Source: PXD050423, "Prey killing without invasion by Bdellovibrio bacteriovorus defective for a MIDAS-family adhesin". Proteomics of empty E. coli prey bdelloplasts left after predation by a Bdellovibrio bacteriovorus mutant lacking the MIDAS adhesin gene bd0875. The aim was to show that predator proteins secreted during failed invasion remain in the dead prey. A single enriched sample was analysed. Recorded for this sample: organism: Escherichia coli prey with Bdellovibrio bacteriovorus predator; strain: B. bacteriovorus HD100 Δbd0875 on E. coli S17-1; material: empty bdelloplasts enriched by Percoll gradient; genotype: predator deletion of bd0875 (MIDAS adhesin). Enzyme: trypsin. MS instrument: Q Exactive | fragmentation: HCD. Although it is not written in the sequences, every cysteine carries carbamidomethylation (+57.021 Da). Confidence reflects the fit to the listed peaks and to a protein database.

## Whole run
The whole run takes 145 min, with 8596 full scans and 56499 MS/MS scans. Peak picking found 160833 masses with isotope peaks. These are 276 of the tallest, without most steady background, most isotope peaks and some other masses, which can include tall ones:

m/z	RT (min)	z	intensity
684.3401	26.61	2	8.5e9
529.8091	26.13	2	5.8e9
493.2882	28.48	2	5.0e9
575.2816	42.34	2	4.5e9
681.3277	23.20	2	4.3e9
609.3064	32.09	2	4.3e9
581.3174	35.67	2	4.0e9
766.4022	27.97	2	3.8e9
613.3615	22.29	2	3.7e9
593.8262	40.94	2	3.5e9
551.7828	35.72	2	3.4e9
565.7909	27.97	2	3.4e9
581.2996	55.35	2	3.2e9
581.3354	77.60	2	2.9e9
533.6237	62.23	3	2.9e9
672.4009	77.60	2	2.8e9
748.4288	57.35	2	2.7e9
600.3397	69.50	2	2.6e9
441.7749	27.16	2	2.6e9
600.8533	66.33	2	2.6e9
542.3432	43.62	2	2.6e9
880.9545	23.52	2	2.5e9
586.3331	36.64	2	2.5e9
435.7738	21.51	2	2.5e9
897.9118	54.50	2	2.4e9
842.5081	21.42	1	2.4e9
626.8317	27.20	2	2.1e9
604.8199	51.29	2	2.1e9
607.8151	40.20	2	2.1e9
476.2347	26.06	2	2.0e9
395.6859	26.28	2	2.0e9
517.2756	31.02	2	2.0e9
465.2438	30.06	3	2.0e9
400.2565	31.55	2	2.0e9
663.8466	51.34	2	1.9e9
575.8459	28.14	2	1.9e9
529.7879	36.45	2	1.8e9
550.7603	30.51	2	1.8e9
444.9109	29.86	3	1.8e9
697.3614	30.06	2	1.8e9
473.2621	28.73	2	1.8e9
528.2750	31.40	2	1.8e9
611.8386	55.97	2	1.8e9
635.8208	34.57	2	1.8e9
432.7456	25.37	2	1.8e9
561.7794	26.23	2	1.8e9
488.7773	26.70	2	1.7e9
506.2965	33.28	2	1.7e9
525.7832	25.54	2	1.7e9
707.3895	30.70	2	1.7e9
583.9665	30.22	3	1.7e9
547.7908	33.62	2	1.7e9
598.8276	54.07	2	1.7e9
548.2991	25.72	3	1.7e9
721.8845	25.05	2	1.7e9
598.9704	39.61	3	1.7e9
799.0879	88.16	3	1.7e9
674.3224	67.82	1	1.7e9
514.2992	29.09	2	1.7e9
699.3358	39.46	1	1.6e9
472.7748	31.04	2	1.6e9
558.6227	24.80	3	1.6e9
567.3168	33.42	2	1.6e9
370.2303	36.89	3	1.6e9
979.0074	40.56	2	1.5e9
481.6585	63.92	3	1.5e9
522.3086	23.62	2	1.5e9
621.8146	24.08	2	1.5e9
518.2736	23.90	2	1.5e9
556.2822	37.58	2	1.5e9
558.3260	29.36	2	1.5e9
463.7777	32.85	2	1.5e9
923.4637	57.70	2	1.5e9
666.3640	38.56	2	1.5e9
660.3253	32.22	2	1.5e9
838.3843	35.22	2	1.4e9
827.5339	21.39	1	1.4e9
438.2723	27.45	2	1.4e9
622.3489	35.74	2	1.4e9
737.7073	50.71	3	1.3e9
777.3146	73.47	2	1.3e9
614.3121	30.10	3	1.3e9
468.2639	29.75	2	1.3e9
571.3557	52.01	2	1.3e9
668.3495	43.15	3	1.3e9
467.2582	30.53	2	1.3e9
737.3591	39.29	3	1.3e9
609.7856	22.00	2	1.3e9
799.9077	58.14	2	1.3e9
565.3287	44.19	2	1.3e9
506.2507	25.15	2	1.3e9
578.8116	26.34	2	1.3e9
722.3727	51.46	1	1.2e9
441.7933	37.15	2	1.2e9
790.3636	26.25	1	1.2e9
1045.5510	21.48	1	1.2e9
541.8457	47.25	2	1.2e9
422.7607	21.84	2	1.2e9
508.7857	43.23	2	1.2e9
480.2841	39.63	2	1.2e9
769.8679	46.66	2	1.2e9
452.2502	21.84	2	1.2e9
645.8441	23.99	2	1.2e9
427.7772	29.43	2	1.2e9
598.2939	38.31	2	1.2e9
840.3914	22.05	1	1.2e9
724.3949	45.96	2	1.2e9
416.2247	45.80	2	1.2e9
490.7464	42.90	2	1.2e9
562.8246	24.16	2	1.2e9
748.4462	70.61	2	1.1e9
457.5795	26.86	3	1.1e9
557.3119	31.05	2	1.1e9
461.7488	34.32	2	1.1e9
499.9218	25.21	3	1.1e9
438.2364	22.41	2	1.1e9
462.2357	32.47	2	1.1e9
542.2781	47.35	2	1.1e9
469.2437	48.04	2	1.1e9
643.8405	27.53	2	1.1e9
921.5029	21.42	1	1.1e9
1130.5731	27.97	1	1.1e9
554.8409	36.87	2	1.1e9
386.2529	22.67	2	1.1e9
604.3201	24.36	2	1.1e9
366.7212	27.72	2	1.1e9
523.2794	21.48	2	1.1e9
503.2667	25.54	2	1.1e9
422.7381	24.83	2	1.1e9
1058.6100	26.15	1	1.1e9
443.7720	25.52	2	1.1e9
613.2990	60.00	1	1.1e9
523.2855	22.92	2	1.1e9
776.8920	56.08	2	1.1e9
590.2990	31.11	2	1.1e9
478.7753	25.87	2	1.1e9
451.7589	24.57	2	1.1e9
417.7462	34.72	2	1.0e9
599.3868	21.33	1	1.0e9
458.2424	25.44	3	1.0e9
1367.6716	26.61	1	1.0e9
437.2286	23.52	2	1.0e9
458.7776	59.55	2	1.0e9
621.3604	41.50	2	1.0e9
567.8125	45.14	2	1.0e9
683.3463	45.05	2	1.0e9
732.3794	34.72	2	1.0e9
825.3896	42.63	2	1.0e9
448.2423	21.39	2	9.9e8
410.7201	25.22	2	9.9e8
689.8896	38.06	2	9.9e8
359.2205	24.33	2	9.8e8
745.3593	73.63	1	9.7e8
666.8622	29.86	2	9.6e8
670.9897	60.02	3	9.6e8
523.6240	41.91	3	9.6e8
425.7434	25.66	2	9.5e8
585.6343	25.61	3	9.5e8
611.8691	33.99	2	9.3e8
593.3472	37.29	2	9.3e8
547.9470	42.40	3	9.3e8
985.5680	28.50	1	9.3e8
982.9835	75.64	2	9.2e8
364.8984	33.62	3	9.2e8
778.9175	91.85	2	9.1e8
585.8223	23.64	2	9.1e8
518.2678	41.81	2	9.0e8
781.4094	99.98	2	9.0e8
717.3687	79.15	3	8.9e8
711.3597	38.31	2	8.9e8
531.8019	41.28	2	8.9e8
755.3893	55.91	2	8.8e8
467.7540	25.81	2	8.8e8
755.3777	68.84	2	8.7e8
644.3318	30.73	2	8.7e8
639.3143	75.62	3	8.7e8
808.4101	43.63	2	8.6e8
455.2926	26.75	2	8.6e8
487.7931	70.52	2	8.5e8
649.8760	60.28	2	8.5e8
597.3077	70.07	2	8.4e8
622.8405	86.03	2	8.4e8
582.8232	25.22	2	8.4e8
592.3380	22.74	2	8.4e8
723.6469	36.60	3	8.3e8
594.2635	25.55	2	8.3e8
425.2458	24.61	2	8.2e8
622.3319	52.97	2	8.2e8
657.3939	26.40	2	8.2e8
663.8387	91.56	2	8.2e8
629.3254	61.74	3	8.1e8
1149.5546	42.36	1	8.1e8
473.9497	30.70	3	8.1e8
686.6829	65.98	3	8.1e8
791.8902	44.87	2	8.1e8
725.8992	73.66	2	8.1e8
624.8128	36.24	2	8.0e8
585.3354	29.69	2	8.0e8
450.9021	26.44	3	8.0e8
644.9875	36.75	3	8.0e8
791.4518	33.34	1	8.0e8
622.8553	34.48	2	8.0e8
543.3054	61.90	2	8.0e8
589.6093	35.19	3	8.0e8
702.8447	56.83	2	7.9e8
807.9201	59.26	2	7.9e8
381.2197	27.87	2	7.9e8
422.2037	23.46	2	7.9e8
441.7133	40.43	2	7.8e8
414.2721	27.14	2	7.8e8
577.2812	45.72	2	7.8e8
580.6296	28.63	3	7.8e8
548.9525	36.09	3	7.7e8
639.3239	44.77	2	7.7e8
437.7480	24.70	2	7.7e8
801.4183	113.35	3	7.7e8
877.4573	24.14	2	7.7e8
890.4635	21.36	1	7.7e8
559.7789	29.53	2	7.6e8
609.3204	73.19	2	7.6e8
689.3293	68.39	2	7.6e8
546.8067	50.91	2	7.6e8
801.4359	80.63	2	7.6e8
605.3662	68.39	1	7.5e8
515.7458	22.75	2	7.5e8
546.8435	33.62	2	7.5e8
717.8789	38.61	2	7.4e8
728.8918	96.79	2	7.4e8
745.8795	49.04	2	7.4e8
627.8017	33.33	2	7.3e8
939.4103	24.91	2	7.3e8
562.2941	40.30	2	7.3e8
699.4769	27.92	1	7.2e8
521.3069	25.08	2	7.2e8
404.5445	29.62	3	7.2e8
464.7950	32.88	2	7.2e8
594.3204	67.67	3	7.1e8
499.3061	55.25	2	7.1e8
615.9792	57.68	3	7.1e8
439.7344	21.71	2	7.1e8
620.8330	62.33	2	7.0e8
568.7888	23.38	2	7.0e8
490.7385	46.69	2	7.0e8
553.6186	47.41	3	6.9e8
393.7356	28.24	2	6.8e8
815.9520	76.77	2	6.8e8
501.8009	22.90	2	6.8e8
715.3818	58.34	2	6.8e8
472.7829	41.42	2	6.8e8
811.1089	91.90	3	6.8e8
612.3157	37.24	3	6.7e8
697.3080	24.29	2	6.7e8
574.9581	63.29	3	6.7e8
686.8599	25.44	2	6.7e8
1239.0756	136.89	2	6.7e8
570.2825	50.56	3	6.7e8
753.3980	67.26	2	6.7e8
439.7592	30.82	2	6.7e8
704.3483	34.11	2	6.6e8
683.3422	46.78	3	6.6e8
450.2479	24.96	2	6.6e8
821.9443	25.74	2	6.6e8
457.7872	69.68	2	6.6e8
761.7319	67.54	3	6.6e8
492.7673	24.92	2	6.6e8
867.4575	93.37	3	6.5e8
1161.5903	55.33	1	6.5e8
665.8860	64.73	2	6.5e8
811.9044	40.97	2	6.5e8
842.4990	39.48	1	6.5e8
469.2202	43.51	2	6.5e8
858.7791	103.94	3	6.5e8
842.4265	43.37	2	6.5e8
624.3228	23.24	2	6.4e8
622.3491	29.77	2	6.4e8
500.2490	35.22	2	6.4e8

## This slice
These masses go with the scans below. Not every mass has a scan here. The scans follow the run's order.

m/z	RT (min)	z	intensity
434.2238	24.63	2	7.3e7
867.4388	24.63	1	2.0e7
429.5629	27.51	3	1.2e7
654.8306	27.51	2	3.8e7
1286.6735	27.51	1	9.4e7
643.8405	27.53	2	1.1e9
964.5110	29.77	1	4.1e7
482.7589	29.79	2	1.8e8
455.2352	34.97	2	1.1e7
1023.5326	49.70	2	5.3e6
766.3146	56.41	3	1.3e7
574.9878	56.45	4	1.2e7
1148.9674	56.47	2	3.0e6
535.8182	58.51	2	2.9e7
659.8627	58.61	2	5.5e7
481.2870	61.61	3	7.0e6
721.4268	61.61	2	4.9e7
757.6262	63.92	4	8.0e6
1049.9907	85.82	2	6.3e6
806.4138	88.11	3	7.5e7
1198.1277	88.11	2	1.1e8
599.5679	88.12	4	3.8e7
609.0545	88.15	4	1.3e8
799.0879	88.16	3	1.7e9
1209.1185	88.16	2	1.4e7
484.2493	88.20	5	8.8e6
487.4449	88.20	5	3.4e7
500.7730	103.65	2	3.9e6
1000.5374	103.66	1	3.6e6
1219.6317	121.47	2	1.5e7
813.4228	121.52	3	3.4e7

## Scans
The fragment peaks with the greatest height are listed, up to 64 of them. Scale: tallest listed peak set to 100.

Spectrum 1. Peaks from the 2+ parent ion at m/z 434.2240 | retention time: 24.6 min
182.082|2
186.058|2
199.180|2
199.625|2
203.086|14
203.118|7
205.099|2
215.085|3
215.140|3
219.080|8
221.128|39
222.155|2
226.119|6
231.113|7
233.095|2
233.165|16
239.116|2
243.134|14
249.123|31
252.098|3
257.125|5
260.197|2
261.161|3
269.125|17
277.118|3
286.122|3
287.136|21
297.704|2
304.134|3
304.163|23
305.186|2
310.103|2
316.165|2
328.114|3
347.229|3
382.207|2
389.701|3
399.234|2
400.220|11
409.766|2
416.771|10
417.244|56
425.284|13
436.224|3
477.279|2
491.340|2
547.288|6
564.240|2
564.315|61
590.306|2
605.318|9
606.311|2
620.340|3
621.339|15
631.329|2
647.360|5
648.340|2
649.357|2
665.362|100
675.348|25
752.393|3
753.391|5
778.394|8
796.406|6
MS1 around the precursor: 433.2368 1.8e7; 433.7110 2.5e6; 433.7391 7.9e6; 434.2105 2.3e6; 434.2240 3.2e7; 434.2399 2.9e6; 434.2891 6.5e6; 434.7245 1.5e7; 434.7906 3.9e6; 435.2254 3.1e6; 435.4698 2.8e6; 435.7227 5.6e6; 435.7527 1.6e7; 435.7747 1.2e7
ID: AMTFIER
Confidence: 99%
Explained peaks: 203.086 -> b2, 205.099 -> internal-MT-CO, 215.085 -> internal-MT-H2O, 215.140 -> internal-IE-CO, 221.128 -> internal-TF-CO, 231.113 -> internal-TF-H2O, 233.095 -> internal-MT, 233.165 -> internal-FI-CO, 243.134 -> internal-IE, 249.123 -> internal-TF, 261.161 -> internal-FI, 286.122 -> b3-H2O, 287.136 -> y2-NH3, 304.134 -> b3, 304.163 -> y2, 389.701 -> y6-H2O++, 399.234 -> y3-H2O, 400.220 -> y3-NH3, 417.244 -> y3, 547.288 -> y4-NH3, 564.315 -> y4, 648.340 -> y5-NH3, 665.362 -> y5, 778.394 -> y6-H2O, 796.406 -> y6

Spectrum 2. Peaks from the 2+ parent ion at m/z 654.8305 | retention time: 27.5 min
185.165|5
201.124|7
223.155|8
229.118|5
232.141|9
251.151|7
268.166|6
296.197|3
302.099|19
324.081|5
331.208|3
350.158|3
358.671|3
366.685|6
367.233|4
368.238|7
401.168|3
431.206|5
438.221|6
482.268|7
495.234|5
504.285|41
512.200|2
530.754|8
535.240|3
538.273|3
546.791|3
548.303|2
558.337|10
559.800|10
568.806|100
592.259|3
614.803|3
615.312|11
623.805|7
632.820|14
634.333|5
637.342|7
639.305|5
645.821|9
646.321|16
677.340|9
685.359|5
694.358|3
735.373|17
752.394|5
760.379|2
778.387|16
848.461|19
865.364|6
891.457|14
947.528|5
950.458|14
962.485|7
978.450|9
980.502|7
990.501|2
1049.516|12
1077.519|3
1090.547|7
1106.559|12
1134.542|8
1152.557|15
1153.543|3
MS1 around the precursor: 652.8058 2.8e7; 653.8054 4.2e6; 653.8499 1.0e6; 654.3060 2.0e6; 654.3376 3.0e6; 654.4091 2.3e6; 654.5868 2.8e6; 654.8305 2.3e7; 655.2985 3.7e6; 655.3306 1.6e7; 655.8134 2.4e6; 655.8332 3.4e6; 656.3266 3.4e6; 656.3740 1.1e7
ID: no reliable match

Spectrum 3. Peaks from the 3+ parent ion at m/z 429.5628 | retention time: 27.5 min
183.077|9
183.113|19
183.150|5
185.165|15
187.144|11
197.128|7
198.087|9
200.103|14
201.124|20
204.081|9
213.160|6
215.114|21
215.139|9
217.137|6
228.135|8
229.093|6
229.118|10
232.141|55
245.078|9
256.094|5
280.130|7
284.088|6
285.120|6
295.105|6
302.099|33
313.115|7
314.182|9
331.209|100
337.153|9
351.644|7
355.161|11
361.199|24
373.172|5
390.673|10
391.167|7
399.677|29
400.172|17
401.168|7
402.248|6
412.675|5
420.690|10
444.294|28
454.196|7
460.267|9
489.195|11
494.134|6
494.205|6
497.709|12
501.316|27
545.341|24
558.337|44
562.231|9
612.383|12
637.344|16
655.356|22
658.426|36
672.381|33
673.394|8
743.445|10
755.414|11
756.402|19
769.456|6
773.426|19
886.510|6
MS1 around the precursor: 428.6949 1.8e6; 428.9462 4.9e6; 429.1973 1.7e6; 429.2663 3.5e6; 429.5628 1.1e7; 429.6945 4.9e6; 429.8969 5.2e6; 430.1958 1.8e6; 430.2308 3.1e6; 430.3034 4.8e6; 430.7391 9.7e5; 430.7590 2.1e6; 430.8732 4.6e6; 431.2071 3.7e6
ID: GDEVLTNGGLVGR
Confidence: 99%
Explained peaks: 185.165 -> internal-VL-CO, 187.144 -> internal-LT-CO, 197.128 -> internal-LT-H2O, 201.124 -> internal-EV-CO, 213.160 -> internal-VL, 215.114 -> y2-NH3, 215.139 -> internal-LT, 228.135 -> internal-GGL, 229.093 -> internal-NGG, 229.118 -> internal-EV, 232.141 -> y2, 245.078 -> internal-DE, 284.088 -> b3-H2O, 302.099 -> b3, 314.182 -> y3-NH3, 331.209 -> y3, 373.172 -> a4, 401.168 -> b4, 444.294 -> y4, 501.316 -> y5, 558.337 -> y6, 655.356 -> y7-NH3, 672.381 -> y7, 755.414 -> y8-H2O, 756.402 -> y8-NH3, 773.426 -> y8, 886.510 -> y9

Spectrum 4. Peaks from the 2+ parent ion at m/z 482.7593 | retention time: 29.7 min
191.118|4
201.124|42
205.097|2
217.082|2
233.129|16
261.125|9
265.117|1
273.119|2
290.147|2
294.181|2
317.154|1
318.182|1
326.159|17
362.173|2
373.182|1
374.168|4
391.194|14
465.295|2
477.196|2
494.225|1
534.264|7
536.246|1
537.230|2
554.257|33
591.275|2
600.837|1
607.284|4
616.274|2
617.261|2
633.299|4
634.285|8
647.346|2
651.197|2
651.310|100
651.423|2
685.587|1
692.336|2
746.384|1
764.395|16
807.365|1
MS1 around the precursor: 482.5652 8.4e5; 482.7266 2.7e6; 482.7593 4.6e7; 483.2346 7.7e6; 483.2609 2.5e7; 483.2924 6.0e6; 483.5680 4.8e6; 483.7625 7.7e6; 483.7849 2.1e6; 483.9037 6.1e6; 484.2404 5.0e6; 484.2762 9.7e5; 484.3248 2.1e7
ID: SLLPYTDR
Confidence: 99%
Explained peaks: 201.124 -> b2, 217.082 -> internal-TD, 233.129 -> internal-PY-CO, 261.125 -> internal-PY, 265.117 -> internal-YT, 273.119 -> y2-NH3, 290.147 -> y2, 317.154 -> y5-H2O++, 326.159 -> y5++, 362.173 -> internal-PYT, 373.182 -> y3-H2O, 374.168 -> y3-NH3, 391.194 -> y3, 477.196 -> internal-PYTD, 536.246 -> y4-H2O, 537.230 -> y4-NH3, 554.257 -> y4, 633.299 -> y5-H2O, 634.285 -> y5-NH3, 651.310 -> y5, 746.384 -> y6-H2O, 764.395 -> y6

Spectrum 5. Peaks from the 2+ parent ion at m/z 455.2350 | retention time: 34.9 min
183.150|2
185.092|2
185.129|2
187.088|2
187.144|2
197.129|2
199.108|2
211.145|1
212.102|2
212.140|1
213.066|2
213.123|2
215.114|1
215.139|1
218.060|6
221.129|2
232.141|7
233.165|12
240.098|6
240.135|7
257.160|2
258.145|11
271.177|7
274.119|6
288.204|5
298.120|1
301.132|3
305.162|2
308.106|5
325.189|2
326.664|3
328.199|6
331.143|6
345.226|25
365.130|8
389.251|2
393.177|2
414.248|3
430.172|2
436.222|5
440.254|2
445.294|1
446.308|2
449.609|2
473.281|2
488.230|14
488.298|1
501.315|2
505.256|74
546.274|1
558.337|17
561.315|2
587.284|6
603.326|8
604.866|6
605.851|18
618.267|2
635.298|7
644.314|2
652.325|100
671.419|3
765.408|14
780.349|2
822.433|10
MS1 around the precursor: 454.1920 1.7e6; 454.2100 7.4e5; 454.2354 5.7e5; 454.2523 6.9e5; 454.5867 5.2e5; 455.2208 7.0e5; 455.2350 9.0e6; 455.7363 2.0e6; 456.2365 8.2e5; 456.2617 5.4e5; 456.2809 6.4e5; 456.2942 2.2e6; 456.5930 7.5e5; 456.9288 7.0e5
ID: SGLFCGLR
Confidence: 99%
Explained peaks: 218.060 -> internal-CG, 240.135 -> b3-H2O, 258.145 -> b3, 271.177 -> y2-NH3, 288.204 -> y2, 308.106 -> internal-FC, 326.664 -> y5++, 328.199 -> y3-NH3, 331.143 -> internal-CGL, 345.226 -> y3, 365.130 -> internal-FCG, 488.230 -> y4-NH3, 505.256 -> y4, 635.298 -> y5-NH3, 652.325 -> y5, 765.408 -> y6, 822.433 -> y7

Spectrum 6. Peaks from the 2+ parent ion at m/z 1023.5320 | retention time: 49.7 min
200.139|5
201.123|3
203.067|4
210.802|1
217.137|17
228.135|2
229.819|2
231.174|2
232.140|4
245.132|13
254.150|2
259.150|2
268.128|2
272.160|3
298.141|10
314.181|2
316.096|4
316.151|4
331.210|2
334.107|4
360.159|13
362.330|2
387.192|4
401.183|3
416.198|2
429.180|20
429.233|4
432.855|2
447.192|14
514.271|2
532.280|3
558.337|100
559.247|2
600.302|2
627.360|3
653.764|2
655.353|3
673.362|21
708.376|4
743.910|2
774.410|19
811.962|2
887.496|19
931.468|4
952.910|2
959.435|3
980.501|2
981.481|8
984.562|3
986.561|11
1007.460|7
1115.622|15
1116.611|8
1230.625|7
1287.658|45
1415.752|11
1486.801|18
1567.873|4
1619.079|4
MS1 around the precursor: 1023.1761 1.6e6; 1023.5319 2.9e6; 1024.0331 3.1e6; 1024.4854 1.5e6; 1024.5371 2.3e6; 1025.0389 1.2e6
Compared with scan 3, the neutral mass is about 759.38 Da heavier. Shared peaks include that scan's y2, y3 and y6.
ID: LMDSIAKGDEVLTN[+0.9840]GGLVGR
Confidence: 99%
Explained peaks: 200.139 -> internal-AK, 201.123 -> internal-SI, 203.067 -> internal-DS, 217.137 -> a2, 228.135 -> internal-GGL, 232.140 -> y2, 245.132 -> b2, 254.150 -> internal-SIA-H2O, 272.160 -> internal-SIA, 298.141 -> internal-DSI-H2O, 314.181 -> y3-NH3, 316.096 -> internal-MDS-H2O, 316.151 -> internal-DSI, 331.210 -> y3, 334.107 -> internal-MDS, 360.159 -> b3, 429.180 -> b4-H2O, 429.233 -> internal-VLTN[+0.9840], 447.192 -> b4, 558.337 -> y6, 673.362 -> y7, 708.376 -> y14++, 743.910 -> y15++, 774.410 -> y8, 887.496 -> y9, 931.468 -> b9, 986.561 -> y10, 1115.622 -> y11, 1230.625 -> y12, 1287.658 -> y13, 1415.752 -> y14, 1486.801 -> y15

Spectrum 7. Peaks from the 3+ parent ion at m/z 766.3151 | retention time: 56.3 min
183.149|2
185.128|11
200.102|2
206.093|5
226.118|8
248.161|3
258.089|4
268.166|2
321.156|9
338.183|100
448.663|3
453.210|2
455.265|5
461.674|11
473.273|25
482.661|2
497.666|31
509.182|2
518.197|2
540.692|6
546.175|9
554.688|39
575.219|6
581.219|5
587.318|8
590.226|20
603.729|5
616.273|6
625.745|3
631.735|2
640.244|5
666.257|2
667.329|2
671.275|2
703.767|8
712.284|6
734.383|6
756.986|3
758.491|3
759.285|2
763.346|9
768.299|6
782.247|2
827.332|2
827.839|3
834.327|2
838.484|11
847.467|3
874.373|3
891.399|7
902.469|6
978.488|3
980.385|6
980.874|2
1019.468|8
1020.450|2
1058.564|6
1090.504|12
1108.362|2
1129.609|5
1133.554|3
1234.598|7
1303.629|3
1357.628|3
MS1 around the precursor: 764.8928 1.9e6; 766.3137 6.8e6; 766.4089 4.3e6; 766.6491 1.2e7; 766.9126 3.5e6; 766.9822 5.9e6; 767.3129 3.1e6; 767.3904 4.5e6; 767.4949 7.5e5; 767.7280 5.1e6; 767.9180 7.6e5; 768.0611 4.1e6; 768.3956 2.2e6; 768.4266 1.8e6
ID: SGPCVEGGPDNVAQQFYDYR with a calcium ion in place of two protons (+37.947 Da); the site is not settled
Confidence: 90%
Explained peaks: 321.156 -> y2-NH3, 338.183 -> y2, 453.210 -> y3, 616.273 -> y4, 763.346 -> y5, 782.247 -> b8, 874.373 -> y6-NH3, 891.399 -> y6, 1019.468 -> y7, 1090.504 -> y8, 1108.362 -> b11, 1303.629 -> y10

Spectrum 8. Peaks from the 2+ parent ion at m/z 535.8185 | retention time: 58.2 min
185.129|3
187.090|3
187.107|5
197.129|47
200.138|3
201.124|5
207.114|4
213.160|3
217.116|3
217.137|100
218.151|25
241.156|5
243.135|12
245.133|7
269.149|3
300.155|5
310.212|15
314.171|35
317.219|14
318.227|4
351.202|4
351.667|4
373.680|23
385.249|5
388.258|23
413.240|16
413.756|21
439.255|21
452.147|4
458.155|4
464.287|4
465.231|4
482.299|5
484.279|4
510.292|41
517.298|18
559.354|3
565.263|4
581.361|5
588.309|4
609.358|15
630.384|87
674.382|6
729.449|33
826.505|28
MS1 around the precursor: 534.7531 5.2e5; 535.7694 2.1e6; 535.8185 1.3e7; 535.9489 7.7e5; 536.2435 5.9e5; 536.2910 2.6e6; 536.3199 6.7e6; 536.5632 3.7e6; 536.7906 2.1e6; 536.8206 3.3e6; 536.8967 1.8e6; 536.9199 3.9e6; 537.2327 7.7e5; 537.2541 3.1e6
ID: MLPVLEAVAK
Confidence: 99%
Explained peaks: 197.129 -> internal-PV, 200.138 -> y2-H2O, 201.124 -> y2-NH3, 213.160 -> internal-VL, 217.137 -> a2, 218.151 -> y2, 243.135 -> internal-LE, 245.133 -> b2, 300.155 -> internal-EAV, 310.212 -> internal-LPV, 314.171 -> internal-LEA, 317.219 -> y3, 388.258 -> y4, 413.240 -> internal-VLEA, 413.756 -> y8++, 439.255 -> internal-PVLE, 510.292 -> internal-PVLEA, 517.298 -> y5, 609.358 -> internal-PVLEAV, 630.384 -> y6, 729.449 -> y7, 826.505 -> y8

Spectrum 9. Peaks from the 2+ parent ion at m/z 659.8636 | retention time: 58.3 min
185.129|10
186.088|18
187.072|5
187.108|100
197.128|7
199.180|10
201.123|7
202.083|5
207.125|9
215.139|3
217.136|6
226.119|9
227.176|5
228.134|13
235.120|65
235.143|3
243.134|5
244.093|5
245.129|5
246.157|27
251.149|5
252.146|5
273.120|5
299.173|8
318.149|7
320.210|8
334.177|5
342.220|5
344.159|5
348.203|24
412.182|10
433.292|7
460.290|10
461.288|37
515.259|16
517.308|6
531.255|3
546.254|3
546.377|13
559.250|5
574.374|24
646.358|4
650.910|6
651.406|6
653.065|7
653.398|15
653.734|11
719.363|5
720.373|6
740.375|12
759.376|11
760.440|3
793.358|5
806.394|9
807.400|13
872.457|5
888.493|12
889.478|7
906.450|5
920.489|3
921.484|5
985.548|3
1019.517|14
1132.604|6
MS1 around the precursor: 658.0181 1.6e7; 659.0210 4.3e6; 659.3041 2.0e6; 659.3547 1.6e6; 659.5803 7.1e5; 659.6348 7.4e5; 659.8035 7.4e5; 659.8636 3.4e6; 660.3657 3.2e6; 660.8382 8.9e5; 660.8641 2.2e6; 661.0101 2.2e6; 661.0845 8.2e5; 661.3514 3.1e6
ID: LLPHIPADQFPA
Confidence: 60%
Explained peaks: 187.108 -> y2, 199.180 -> a2, 227.176 -> b2, 334.177 -> y3, 348.203 -> internal-LPH, 412.182 -> internal-PADQ, 433.292 -> a4, 461.288 -> b4, 546.377 -> a5, 559.250 -> y5-H2O, 574.374 -> b5, 985.548 -> b9

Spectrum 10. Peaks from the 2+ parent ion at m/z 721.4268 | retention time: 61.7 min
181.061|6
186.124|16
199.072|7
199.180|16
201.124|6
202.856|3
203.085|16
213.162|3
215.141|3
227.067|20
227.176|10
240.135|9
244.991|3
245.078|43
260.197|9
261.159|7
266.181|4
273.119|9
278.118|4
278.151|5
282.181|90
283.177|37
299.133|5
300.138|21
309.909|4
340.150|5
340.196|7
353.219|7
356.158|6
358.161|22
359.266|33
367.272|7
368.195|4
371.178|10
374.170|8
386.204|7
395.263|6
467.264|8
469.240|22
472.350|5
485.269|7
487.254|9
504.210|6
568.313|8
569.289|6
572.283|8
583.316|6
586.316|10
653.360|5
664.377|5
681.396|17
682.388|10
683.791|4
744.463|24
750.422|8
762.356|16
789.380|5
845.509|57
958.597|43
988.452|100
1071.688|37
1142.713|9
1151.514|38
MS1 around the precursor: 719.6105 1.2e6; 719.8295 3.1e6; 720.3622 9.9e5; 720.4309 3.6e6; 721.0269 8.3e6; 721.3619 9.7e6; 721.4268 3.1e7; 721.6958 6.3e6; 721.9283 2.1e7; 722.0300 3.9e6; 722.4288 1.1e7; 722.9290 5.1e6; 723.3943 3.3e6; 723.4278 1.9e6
ID: MAPALLTGNTIVIK
Confidence: 99%
Explained peaks: 203.085 -> b2, 240.135 -> internal-APA, 260.197 -> y2, 273.119 -> internal-TGN, 282.181 -> internal-PAL, 300.138 -> b3, 353.219 -> internal-APAL, 359.266 -> y3, 371.178 -> b4, 374.170 -> internal-TGNT, 386.204 -> internal-LTGN, 395.263 -> internal-PALL, 472.350 -> y4, 744.463 -> y7, 845.509 -> y8, 958.597 -> y9, 1071.688 -> y10, 1142.713 -> y11

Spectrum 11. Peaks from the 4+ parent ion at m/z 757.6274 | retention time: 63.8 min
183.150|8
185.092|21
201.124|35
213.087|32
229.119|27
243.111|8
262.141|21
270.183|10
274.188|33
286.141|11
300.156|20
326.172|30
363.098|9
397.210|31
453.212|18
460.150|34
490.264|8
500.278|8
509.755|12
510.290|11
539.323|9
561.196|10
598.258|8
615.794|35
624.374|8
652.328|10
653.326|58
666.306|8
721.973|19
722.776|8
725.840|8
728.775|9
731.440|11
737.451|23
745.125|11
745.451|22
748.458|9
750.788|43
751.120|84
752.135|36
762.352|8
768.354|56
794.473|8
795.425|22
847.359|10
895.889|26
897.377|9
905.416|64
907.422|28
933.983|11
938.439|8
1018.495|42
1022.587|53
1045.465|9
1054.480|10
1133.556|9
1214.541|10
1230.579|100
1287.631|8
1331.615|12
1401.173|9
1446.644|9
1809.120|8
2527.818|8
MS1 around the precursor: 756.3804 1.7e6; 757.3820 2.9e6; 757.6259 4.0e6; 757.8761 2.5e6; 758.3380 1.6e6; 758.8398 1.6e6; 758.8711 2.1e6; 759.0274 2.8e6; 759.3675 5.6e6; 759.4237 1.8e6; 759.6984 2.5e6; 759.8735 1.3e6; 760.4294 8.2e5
ID: VKPDLAIGIDITPSCDTPDLHDYSEVR at M+1
Confidence: 99%
Explained peaks: 185.092 -> internal-PS, 201.124 -> internal-DL-CO, 213.087 -> internal-PD, 229.119 -> internal-DL, 274.188 -> y2, 286.141 -> internal-GID, 300.156 -> internal-DLA, 326.172 -> internal-PDL, 363.098 -> internal-SCD, 397.210 -> internal-PDLA, 453.212 -> y7++, 460.150 -> internal-PSCD, 490.264 -> y4, 509.755 -> y8++, 510.290 -> internal-PDLAI, 561.196 -> internal-PSCDT, 615.794 -> y10++, 624.374 -> b6, 653.326 -> y5, 666.306 -> y11++, 737.451 -> b7, 768.354 -> y6, 794.473 -> b8, 847.359 -> y14++, 895.889 -> y15++, 905.416 -> y7, 1018.495 -> y8, 1022.587 -> b10, 1230.579 -> y10, 1331.615 -> y11, 1446.644 -> y12

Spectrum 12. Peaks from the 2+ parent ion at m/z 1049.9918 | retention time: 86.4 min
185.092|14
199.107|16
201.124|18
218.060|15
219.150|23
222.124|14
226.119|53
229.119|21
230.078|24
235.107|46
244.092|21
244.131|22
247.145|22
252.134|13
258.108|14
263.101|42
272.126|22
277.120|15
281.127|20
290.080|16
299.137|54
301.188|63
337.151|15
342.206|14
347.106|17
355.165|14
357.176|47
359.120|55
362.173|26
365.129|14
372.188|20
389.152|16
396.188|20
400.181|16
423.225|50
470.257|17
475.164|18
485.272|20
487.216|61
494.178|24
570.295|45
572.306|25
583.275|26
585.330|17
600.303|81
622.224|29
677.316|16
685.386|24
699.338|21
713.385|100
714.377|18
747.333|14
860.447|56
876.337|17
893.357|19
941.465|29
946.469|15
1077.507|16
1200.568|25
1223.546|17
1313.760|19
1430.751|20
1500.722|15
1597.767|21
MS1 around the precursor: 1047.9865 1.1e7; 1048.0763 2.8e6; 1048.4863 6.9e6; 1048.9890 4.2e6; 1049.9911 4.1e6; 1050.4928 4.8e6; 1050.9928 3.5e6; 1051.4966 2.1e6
ID: DKQDLIFGCEQGVDFVAAS
Confidence: 80%
Explained peaks: 226.119 -> b2-H2O, 244.131 -> b2, 272.126 -> internal-GVD, 342.206 -> internal-DLI, 347.106 -> internal-GCE, 355.165 -> b3-NH3, 357.176 -> internal-QDL, 362.173 -> internal-VDF, 365.129 -> internal-FGC, 372.188 -> b3, 400.181 -> internal-QGVD, 475.164 -> internal-GCEQ, 485.272 -> internal-KQDL, 487.216 -> b4, 572.306 -> a5, 583.275 -> b5-NH3, 600.303 -> b5, 685.386 -> a6, 713.385 -> b6, 860.447 -> b7, 1077.507 -> b9

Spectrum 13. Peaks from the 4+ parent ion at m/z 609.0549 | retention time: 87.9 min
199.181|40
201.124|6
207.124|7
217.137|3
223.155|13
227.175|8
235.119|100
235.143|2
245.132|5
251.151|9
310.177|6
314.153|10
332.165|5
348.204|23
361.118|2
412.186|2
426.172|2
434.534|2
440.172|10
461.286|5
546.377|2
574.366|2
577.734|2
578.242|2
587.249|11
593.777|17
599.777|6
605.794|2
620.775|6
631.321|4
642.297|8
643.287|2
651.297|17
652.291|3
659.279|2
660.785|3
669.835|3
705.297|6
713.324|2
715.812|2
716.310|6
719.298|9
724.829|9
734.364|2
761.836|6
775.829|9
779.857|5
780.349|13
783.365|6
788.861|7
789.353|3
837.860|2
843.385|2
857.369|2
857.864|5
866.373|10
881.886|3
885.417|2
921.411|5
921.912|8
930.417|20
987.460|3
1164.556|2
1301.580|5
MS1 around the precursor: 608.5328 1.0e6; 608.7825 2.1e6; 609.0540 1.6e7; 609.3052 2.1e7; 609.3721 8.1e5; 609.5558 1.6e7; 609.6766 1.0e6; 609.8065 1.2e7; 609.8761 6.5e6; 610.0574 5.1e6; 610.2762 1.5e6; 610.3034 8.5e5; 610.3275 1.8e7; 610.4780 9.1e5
ID: unassigned

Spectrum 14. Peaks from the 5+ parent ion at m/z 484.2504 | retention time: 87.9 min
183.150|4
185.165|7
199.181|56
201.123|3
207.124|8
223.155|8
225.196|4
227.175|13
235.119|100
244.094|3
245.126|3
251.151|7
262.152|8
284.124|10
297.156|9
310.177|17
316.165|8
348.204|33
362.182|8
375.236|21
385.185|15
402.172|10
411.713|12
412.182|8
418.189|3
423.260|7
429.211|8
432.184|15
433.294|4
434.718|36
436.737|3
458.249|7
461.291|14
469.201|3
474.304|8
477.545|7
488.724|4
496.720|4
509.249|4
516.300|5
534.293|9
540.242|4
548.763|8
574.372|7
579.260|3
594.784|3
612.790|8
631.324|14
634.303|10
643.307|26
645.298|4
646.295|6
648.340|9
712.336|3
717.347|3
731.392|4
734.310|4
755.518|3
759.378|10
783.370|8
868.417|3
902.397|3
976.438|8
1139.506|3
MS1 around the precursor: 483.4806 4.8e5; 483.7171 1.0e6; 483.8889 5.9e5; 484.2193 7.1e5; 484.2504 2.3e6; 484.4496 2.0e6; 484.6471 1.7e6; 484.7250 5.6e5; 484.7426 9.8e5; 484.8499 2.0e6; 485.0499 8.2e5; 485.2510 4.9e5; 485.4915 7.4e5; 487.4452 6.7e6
ID: LLPHIPADQFPAQALACELYK plus a sodium ion in place of a proton (+21.982 Da), site not determined
Confidence: 40%
Explained peaks: 199.181 -> a2, 227.175 -> b2, 284.124 -> internal-PAD, 297.156 -> internal-PAQ, 310.177 -> y2, 316.165 -> internal-FPA, 348.204 -> internal-LPH, 412.182 -> internal-PADQ, 423.260 -> y3, 433.294 -> a4, 461.291 -> b4, 574.372 -> b5, 594.784 -> y10++, 634.303 -> y11-H2O++, 643.307 -> y11++, 734.310 -> y5

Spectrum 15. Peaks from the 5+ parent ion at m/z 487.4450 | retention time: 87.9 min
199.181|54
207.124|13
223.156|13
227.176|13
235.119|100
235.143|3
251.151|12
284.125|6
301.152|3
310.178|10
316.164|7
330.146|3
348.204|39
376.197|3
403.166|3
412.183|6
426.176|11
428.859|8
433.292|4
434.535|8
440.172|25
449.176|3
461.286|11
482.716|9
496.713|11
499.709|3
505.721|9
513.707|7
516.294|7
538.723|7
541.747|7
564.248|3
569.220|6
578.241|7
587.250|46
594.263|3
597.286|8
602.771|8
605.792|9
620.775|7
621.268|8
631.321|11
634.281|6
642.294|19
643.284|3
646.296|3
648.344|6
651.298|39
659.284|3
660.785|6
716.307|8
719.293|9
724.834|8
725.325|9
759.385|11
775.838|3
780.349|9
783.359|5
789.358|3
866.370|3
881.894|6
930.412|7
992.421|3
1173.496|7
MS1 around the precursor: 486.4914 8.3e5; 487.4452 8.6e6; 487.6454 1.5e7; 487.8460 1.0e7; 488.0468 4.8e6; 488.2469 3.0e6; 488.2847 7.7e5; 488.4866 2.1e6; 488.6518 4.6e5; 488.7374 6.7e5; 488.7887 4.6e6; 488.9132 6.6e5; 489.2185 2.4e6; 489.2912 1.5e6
ID: LLPHIPADQFPAQALACELYK, carrying a calcium ion in place of two protons (+37.947 Da) at an undetermined site
Confidence: 40%
Explained peaks: 199.181 -> a2, 227.176 -> b2, 284.125 -> internal-PAD, 310.178 -> y2, 316.164 -> internal-FPA, 348.204 -> internal-LPH, 412.183 -> internal-PADQ, 433.292 -> a4, 461.286 -> b4, 516.294 -> internal-PHIPA, 594.263 -> y10-NH3++, 602.771 -> y10++, 631.321 -> internal-PHIPAD, 642.294 -> y11-H2O++, 651.298 -> y11++, 724.834 -> y12++, 780.349 -> y13-NH3++, 881.894 -> y15++, 930.412 -> y16++

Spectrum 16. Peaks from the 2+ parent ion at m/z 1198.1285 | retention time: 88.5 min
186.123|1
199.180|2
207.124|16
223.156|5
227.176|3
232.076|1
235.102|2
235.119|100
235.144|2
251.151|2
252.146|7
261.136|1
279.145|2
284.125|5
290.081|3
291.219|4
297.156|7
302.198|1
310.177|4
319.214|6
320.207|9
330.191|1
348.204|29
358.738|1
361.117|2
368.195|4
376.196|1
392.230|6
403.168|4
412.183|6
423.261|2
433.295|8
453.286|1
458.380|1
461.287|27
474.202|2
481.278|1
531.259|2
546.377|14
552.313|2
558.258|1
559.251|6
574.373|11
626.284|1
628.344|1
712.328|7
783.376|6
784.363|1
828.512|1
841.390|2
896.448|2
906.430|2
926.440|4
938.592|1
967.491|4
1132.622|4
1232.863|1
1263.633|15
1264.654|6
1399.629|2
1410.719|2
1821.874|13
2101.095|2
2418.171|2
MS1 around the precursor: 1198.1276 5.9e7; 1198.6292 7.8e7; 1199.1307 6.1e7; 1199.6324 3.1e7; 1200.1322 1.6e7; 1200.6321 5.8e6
ID: LLPHIPADQFPAQALACELYK
Confidence: 99%
Explained peaks: 199.180 -> a2, 227.176 -> b2, 284.125 -> internal-PAD, 297.156 -> internal-PAQ, 310.177 -> y2, 348.204 -> internal-LPH, 361.117 -> internal-ACE, 368.195 -> internal-PAQA, 403.168 -> internal-CEL, 412.183 -> internal-PADQ, 423.261 -> y3, 433.295 -> a4, 461.287 -> b4, 474.202 -> internal-LACE, 481.278 -> internal-PAQAL, 546.377 -> a5, 552.313 -> y4, 559.251 -> internal-PADQF, 574.373 -> b5, 712.328 -> y5, 783.376 -> y6, 896.448 -> y7, 967.491 -> y8, 1132.622 -> b10, 1263.633 -> y11, 1410.719 -> y12, 1821.874 -> y16

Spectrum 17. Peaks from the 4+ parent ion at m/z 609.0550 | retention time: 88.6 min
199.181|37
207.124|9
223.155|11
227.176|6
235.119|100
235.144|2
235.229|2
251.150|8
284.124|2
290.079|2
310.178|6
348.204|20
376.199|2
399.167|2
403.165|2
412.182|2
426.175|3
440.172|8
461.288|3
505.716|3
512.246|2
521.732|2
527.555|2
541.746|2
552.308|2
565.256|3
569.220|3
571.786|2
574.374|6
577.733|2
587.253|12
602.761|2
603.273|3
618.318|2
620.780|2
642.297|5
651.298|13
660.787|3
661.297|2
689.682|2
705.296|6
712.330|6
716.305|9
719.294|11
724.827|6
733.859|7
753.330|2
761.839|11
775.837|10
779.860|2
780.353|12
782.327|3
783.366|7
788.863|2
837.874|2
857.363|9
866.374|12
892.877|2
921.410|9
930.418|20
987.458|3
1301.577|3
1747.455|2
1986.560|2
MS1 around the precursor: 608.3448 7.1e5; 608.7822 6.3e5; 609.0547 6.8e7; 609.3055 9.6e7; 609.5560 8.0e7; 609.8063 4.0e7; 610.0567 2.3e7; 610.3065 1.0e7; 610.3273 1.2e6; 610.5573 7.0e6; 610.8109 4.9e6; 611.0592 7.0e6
ID: unidentified

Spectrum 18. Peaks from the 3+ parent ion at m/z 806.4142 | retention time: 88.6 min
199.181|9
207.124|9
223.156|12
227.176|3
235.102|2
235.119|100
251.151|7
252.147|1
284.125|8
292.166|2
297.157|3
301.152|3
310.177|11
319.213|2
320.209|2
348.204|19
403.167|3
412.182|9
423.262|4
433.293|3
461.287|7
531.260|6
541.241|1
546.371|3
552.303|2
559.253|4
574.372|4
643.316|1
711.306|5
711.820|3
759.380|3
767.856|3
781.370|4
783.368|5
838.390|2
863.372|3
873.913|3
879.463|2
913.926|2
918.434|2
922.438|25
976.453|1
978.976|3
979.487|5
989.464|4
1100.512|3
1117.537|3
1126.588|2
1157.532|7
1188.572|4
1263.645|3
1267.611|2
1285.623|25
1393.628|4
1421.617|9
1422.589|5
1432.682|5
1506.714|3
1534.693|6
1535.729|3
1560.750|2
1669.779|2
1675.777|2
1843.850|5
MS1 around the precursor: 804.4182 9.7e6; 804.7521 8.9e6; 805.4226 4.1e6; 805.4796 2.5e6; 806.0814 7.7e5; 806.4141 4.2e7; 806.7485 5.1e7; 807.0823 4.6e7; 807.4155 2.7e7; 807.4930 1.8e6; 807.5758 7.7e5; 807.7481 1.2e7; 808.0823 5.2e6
ID: none found

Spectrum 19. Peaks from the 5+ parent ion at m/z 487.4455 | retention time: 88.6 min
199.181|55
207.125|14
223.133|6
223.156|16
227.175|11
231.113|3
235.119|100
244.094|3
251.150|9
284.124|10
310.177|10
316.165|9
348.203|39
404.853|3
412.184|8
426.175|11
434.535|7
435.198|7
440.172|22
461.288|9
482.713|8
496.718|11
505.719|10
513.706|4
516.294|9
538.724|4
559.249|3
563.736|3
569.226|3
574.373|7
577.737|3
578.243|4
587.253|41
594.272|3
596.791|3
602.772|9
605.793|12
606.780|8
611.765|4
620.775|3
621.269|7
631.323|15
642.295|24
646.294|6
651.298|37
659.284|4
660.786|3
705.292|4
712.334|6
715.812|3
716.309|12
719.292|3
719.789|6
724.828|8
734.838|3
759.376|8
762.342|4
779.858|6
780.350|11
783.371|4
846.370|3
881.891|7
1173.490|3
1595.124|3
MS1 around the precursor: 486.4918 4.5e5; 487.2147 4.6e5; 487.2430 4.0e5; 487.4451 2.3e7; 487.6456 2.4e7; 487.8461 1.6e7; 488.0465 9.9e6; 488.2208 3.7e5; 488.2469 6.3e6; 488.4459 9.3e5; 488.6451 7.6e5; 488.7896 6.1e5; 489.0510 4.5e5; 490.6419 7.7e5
ID: no reliable match

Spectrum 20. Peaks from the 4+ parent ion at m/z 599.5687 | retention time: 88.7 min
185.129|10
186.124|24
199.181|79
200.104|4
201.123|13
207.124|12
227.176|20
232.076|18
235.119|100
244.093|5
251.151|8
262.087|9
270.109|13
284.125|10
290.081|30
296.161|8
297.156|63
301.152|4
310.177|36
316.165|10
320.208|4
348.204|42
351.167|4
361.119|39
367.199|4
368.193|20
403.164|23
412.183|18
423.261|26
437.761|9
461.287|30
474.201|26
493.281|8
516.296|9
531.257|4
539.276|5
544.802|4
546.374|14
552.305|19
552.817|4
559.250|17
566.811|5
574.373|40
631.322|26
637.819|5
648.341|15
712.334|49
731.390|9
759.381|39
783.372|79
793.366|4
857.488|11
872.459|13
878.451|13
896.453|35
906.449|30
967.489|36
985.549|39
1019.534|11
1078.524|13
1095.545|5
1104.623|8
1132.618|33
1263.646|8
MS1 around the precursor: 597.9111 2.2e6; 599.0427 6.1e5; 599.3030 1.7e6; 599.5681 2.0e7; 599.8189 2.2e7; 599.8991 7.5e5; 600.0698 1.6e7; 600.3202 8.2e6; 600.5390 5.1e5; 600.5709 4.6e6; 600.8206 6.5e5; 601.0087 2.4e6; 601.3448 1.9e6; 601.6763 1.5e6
The same neutral mass as scan 16, at another charge and at about the same time. Shared peaks include that scan's y2, y3, y4, y5, y6, y7, y8 and y11.
ID: LLPHIPADQFPAQALACELYK
Confidence: 99%
Explained peaks: 185.129 -> internal-AL, 199.181 -> a2, 200.104 -> internal-AQ, 207.124 -> internal-PH-CO, 227.176 -> b2, 232.076 -> internal-AC, 235.119 -> internal-PH, 244.093 -> internal-DQ, 251.151 -> internal-HI, 262.087 -> internal-CE-CO, 284.125 -> internal-PAD, 290.081 -> internal-CE, 297.156 -> internal-PAQ, 310.177 -> y2, 316.165 -> internal-FPA, 348.204 -> internal-LPH, 361.119 -> internal-ACE, 368.193 -> internal-PAQA, 403.164 -> internal-CEL, 412.183 -> internal-PADQ, 423.261 -> y3, 461.287 -> b4, 474.201 -> internal-LACE, 493.281 -> b9++, 516.296 -> internal-PHIPA, 539.276 -> y9-H2O++, 546.374 -> a5, 552.305 -> y4, 559.250 -> internal-PADQF, 566.811 -> b10++, 574.373 -> b5, 631.322 -> internal-PHIPAD, 712.334 -> y5, 783.372 -> y6, 857.488 -> b8, 878.451 -> y7-H2O, 896.453 -> y7, 967.489 -> y8, 985.549 -> b9, 1078.524 -> y9-NH3, 1095.545 -> y9, 1104.623 -> a10, 1132.618 -> b10, 1263.646 -> y11

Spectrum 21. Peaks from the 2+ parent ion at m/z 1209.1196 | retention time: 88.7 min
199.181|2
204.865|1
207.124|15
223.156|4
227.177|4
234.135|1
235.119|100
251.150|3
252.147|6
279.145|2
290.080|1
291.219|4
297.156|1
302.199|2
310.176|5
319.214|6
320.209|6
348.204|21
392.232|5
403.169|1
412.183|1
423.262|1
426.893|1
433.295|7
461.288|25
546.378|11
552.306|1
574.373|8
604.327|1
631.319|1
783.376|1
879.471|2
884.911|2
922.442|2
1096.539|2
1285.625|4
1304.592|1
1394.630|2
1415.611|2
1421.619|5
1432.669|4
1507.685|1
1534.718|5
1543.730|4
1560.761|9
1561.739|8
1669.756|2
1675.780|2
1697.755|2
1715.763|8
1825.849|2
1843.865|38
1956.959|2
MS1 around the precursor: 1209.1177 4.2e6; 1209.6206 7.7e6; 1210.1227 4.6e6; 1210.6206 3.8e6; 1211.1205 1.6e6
ID: none found

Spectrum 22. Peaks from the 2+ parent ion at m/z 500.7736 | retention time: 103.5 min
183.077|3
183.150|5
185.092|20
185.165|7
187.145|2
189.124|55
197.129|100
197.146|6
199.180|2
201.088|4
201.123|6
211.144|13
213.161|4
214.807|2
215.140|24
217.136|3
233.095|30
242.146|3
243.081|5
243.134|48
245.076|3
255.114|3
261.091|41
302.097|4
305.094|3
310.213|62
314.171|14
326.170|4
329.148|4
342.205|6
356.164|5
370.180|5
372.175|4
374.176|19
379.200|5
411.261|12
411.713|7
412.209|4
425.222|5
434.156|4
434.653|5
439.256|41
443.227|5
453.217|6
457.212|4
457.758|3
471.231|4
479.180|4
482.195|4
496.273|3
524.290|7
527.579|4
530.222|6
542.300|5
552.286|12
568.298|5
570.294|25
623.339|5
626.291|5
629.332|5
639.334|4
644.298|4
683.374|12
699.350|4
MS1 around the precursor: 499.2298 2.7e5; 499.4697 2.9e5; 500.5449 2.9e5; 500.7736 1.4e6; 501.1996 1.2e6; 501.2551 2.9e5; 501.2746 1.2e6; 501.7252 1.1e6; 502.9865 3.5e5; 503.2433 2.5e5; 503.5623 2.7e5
ID: EMLPVLEAV
Confidence: 99%
Explained peaks: 189.124 -> y2, 233.095 -> a2, 243.081 -> b2-H2O, 261.091 -> b2, 310.213 -> internal-LPV, 314.171 -> internal-LEA, 342.205 -> internal-VLE, 356.164 -> b3-H2O, 374.176 -> b3, 439.256 -> internal-PVLE, 453.217 -> b4-H2O, 471.231 -> b4, 542.300 -> a5, 552.286 -> b5-H2O, 570.294 -> b5, 683.374 -> b6

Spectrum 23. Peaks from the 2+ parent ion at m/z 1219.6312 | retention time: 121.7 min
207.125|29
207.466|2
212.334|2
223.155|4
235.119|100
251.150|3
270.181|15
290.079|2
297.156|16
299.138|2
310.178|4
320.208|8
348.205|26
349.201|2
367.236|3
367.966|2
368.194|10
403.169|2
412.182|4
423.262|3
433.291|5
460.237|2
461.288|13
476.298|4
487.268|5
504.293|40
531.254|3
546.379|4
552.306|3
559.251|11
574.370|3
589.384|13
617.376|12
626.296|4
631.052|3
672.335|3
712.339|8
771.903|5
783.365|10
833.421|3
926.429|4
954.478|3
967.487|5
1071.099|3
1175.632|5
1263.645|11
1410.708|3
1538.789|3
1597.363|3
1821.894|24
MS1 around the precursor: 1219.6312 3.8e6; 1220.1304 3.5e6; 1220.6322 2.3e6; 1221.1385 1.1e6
Compared with scan 20, the neutral mass is about 43.00 Da heavier. Recurring here: that scan's y2, y3, y4, y5, y6, y8 and y11. Shifted by that mass: that scan's b2 to 270.181, b4 to 504.293, b5 to 617.376, b10 to 1175.632.
ID: [+43.0058]-LLPHIPADQFPAQALACELYK
Confidence: 90%
Explained peaks: 270.181 -> b2, 297.156 -> internal-PAQ, 310.178 -> y2, 348.205 -> internal-LPH, 367.236 -> b3, 368.194 -> internal-PAQA, 403.169 -> internal-CEL, 412.182 -> internal-PADQ, 423.262 -> y3, 461.288 -> internal-LPHI, 476.298 -> a4, 504.293 -> b4, 552.306 -> y4, 559.251 -> internal-PADQF, 589.384 -> a5, 617.376 -> b5, 712.339 -> y5, 771.903 -> b14++, 783.365 -> y6, 967.487 -> y8, 1175.632 -> b10, 1263.645 -> y11, 1410.708 -> y12, 1538.789 -> y13, 1821.894 -> y16

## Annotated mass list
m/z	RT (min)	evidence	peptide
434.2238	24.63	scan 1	AMTFIER
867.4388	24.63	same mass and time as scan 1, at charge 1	AMTFIER
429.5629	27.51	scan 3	GDEVLTNGGLVGR
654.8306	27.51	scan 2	unassigned
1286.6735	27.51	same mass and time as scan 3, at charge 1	GDEVLTNGGLVGR
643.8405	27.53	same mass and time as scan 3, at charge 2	GDEVLTNGGLVGR
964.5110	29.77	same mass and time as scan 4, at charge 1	SLLPYTDR
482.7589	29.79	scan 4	SLLPYTDR
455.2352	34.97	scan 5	SGLFCGLR
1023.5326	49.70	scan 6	LMDSIAKGDEVLTN[+0.9840]GGLVGR
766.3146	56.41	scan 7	SGPCVEGGPDNVAQQFYDYR with a calcium ion in place of two protons (+37.947 Da) (unlocalised)
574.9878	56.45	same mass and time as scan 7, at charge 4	SGPCVEGGPDNVAQQFYDYR with a calcium ion in place of two protons (+37.947 Da); the site is not settled
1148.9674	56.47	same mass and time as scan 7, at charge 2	SGPCVEGGPDNVAQQFYDYR plus a calcium ion in place of two protons (+37.947 Da), site not determined
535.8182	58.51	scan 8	MLPVLEAVAK
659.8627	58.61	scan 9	LLPHIPADQFPA (uncertain)
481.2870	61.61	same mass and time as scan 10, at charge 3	MAPALLTGNTIVIK
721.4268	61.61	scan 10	MAPALLTGNTIVIK
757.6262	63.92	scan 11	VKPDLAIGIDITPSCDTPDLHDYSEVR at M+1
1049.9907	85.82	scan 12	DKQDLIFGCEQGVDFVAAS (uncertain)
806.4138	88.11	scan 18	unassigned
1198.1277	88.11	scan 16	LLPHIPADQFPAQALACELYK
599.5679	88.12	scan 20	LLPHIPADQFPAQALACELYK
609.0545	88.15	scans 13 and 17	unassigned
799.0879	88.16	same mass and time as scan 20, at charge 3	LLPHIPADQFPAQALACELYK
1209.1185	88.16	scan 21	unassigned
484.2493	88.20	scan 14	LLPHIPADQFPAQALACELYK plus a sodium ion in place of a proton (+21.982 Da), site not determined (only a guess)
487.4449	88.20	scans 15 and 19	LLPHIPADQFPAQALACELYK with a calcium ion in place of two protons (+37.947 Da); the site is not settled (only a guess)
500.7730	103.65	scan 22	EMLPVLEAV
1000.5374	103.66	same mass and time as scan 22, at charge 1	EMLPVLEAV
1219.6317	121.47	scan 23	[+43.0058]-LLPHIPADQFPAQALACELYK
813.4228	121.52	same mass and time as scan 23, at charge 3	[+43.0058]-LLPHIPADQFPAQALACELYK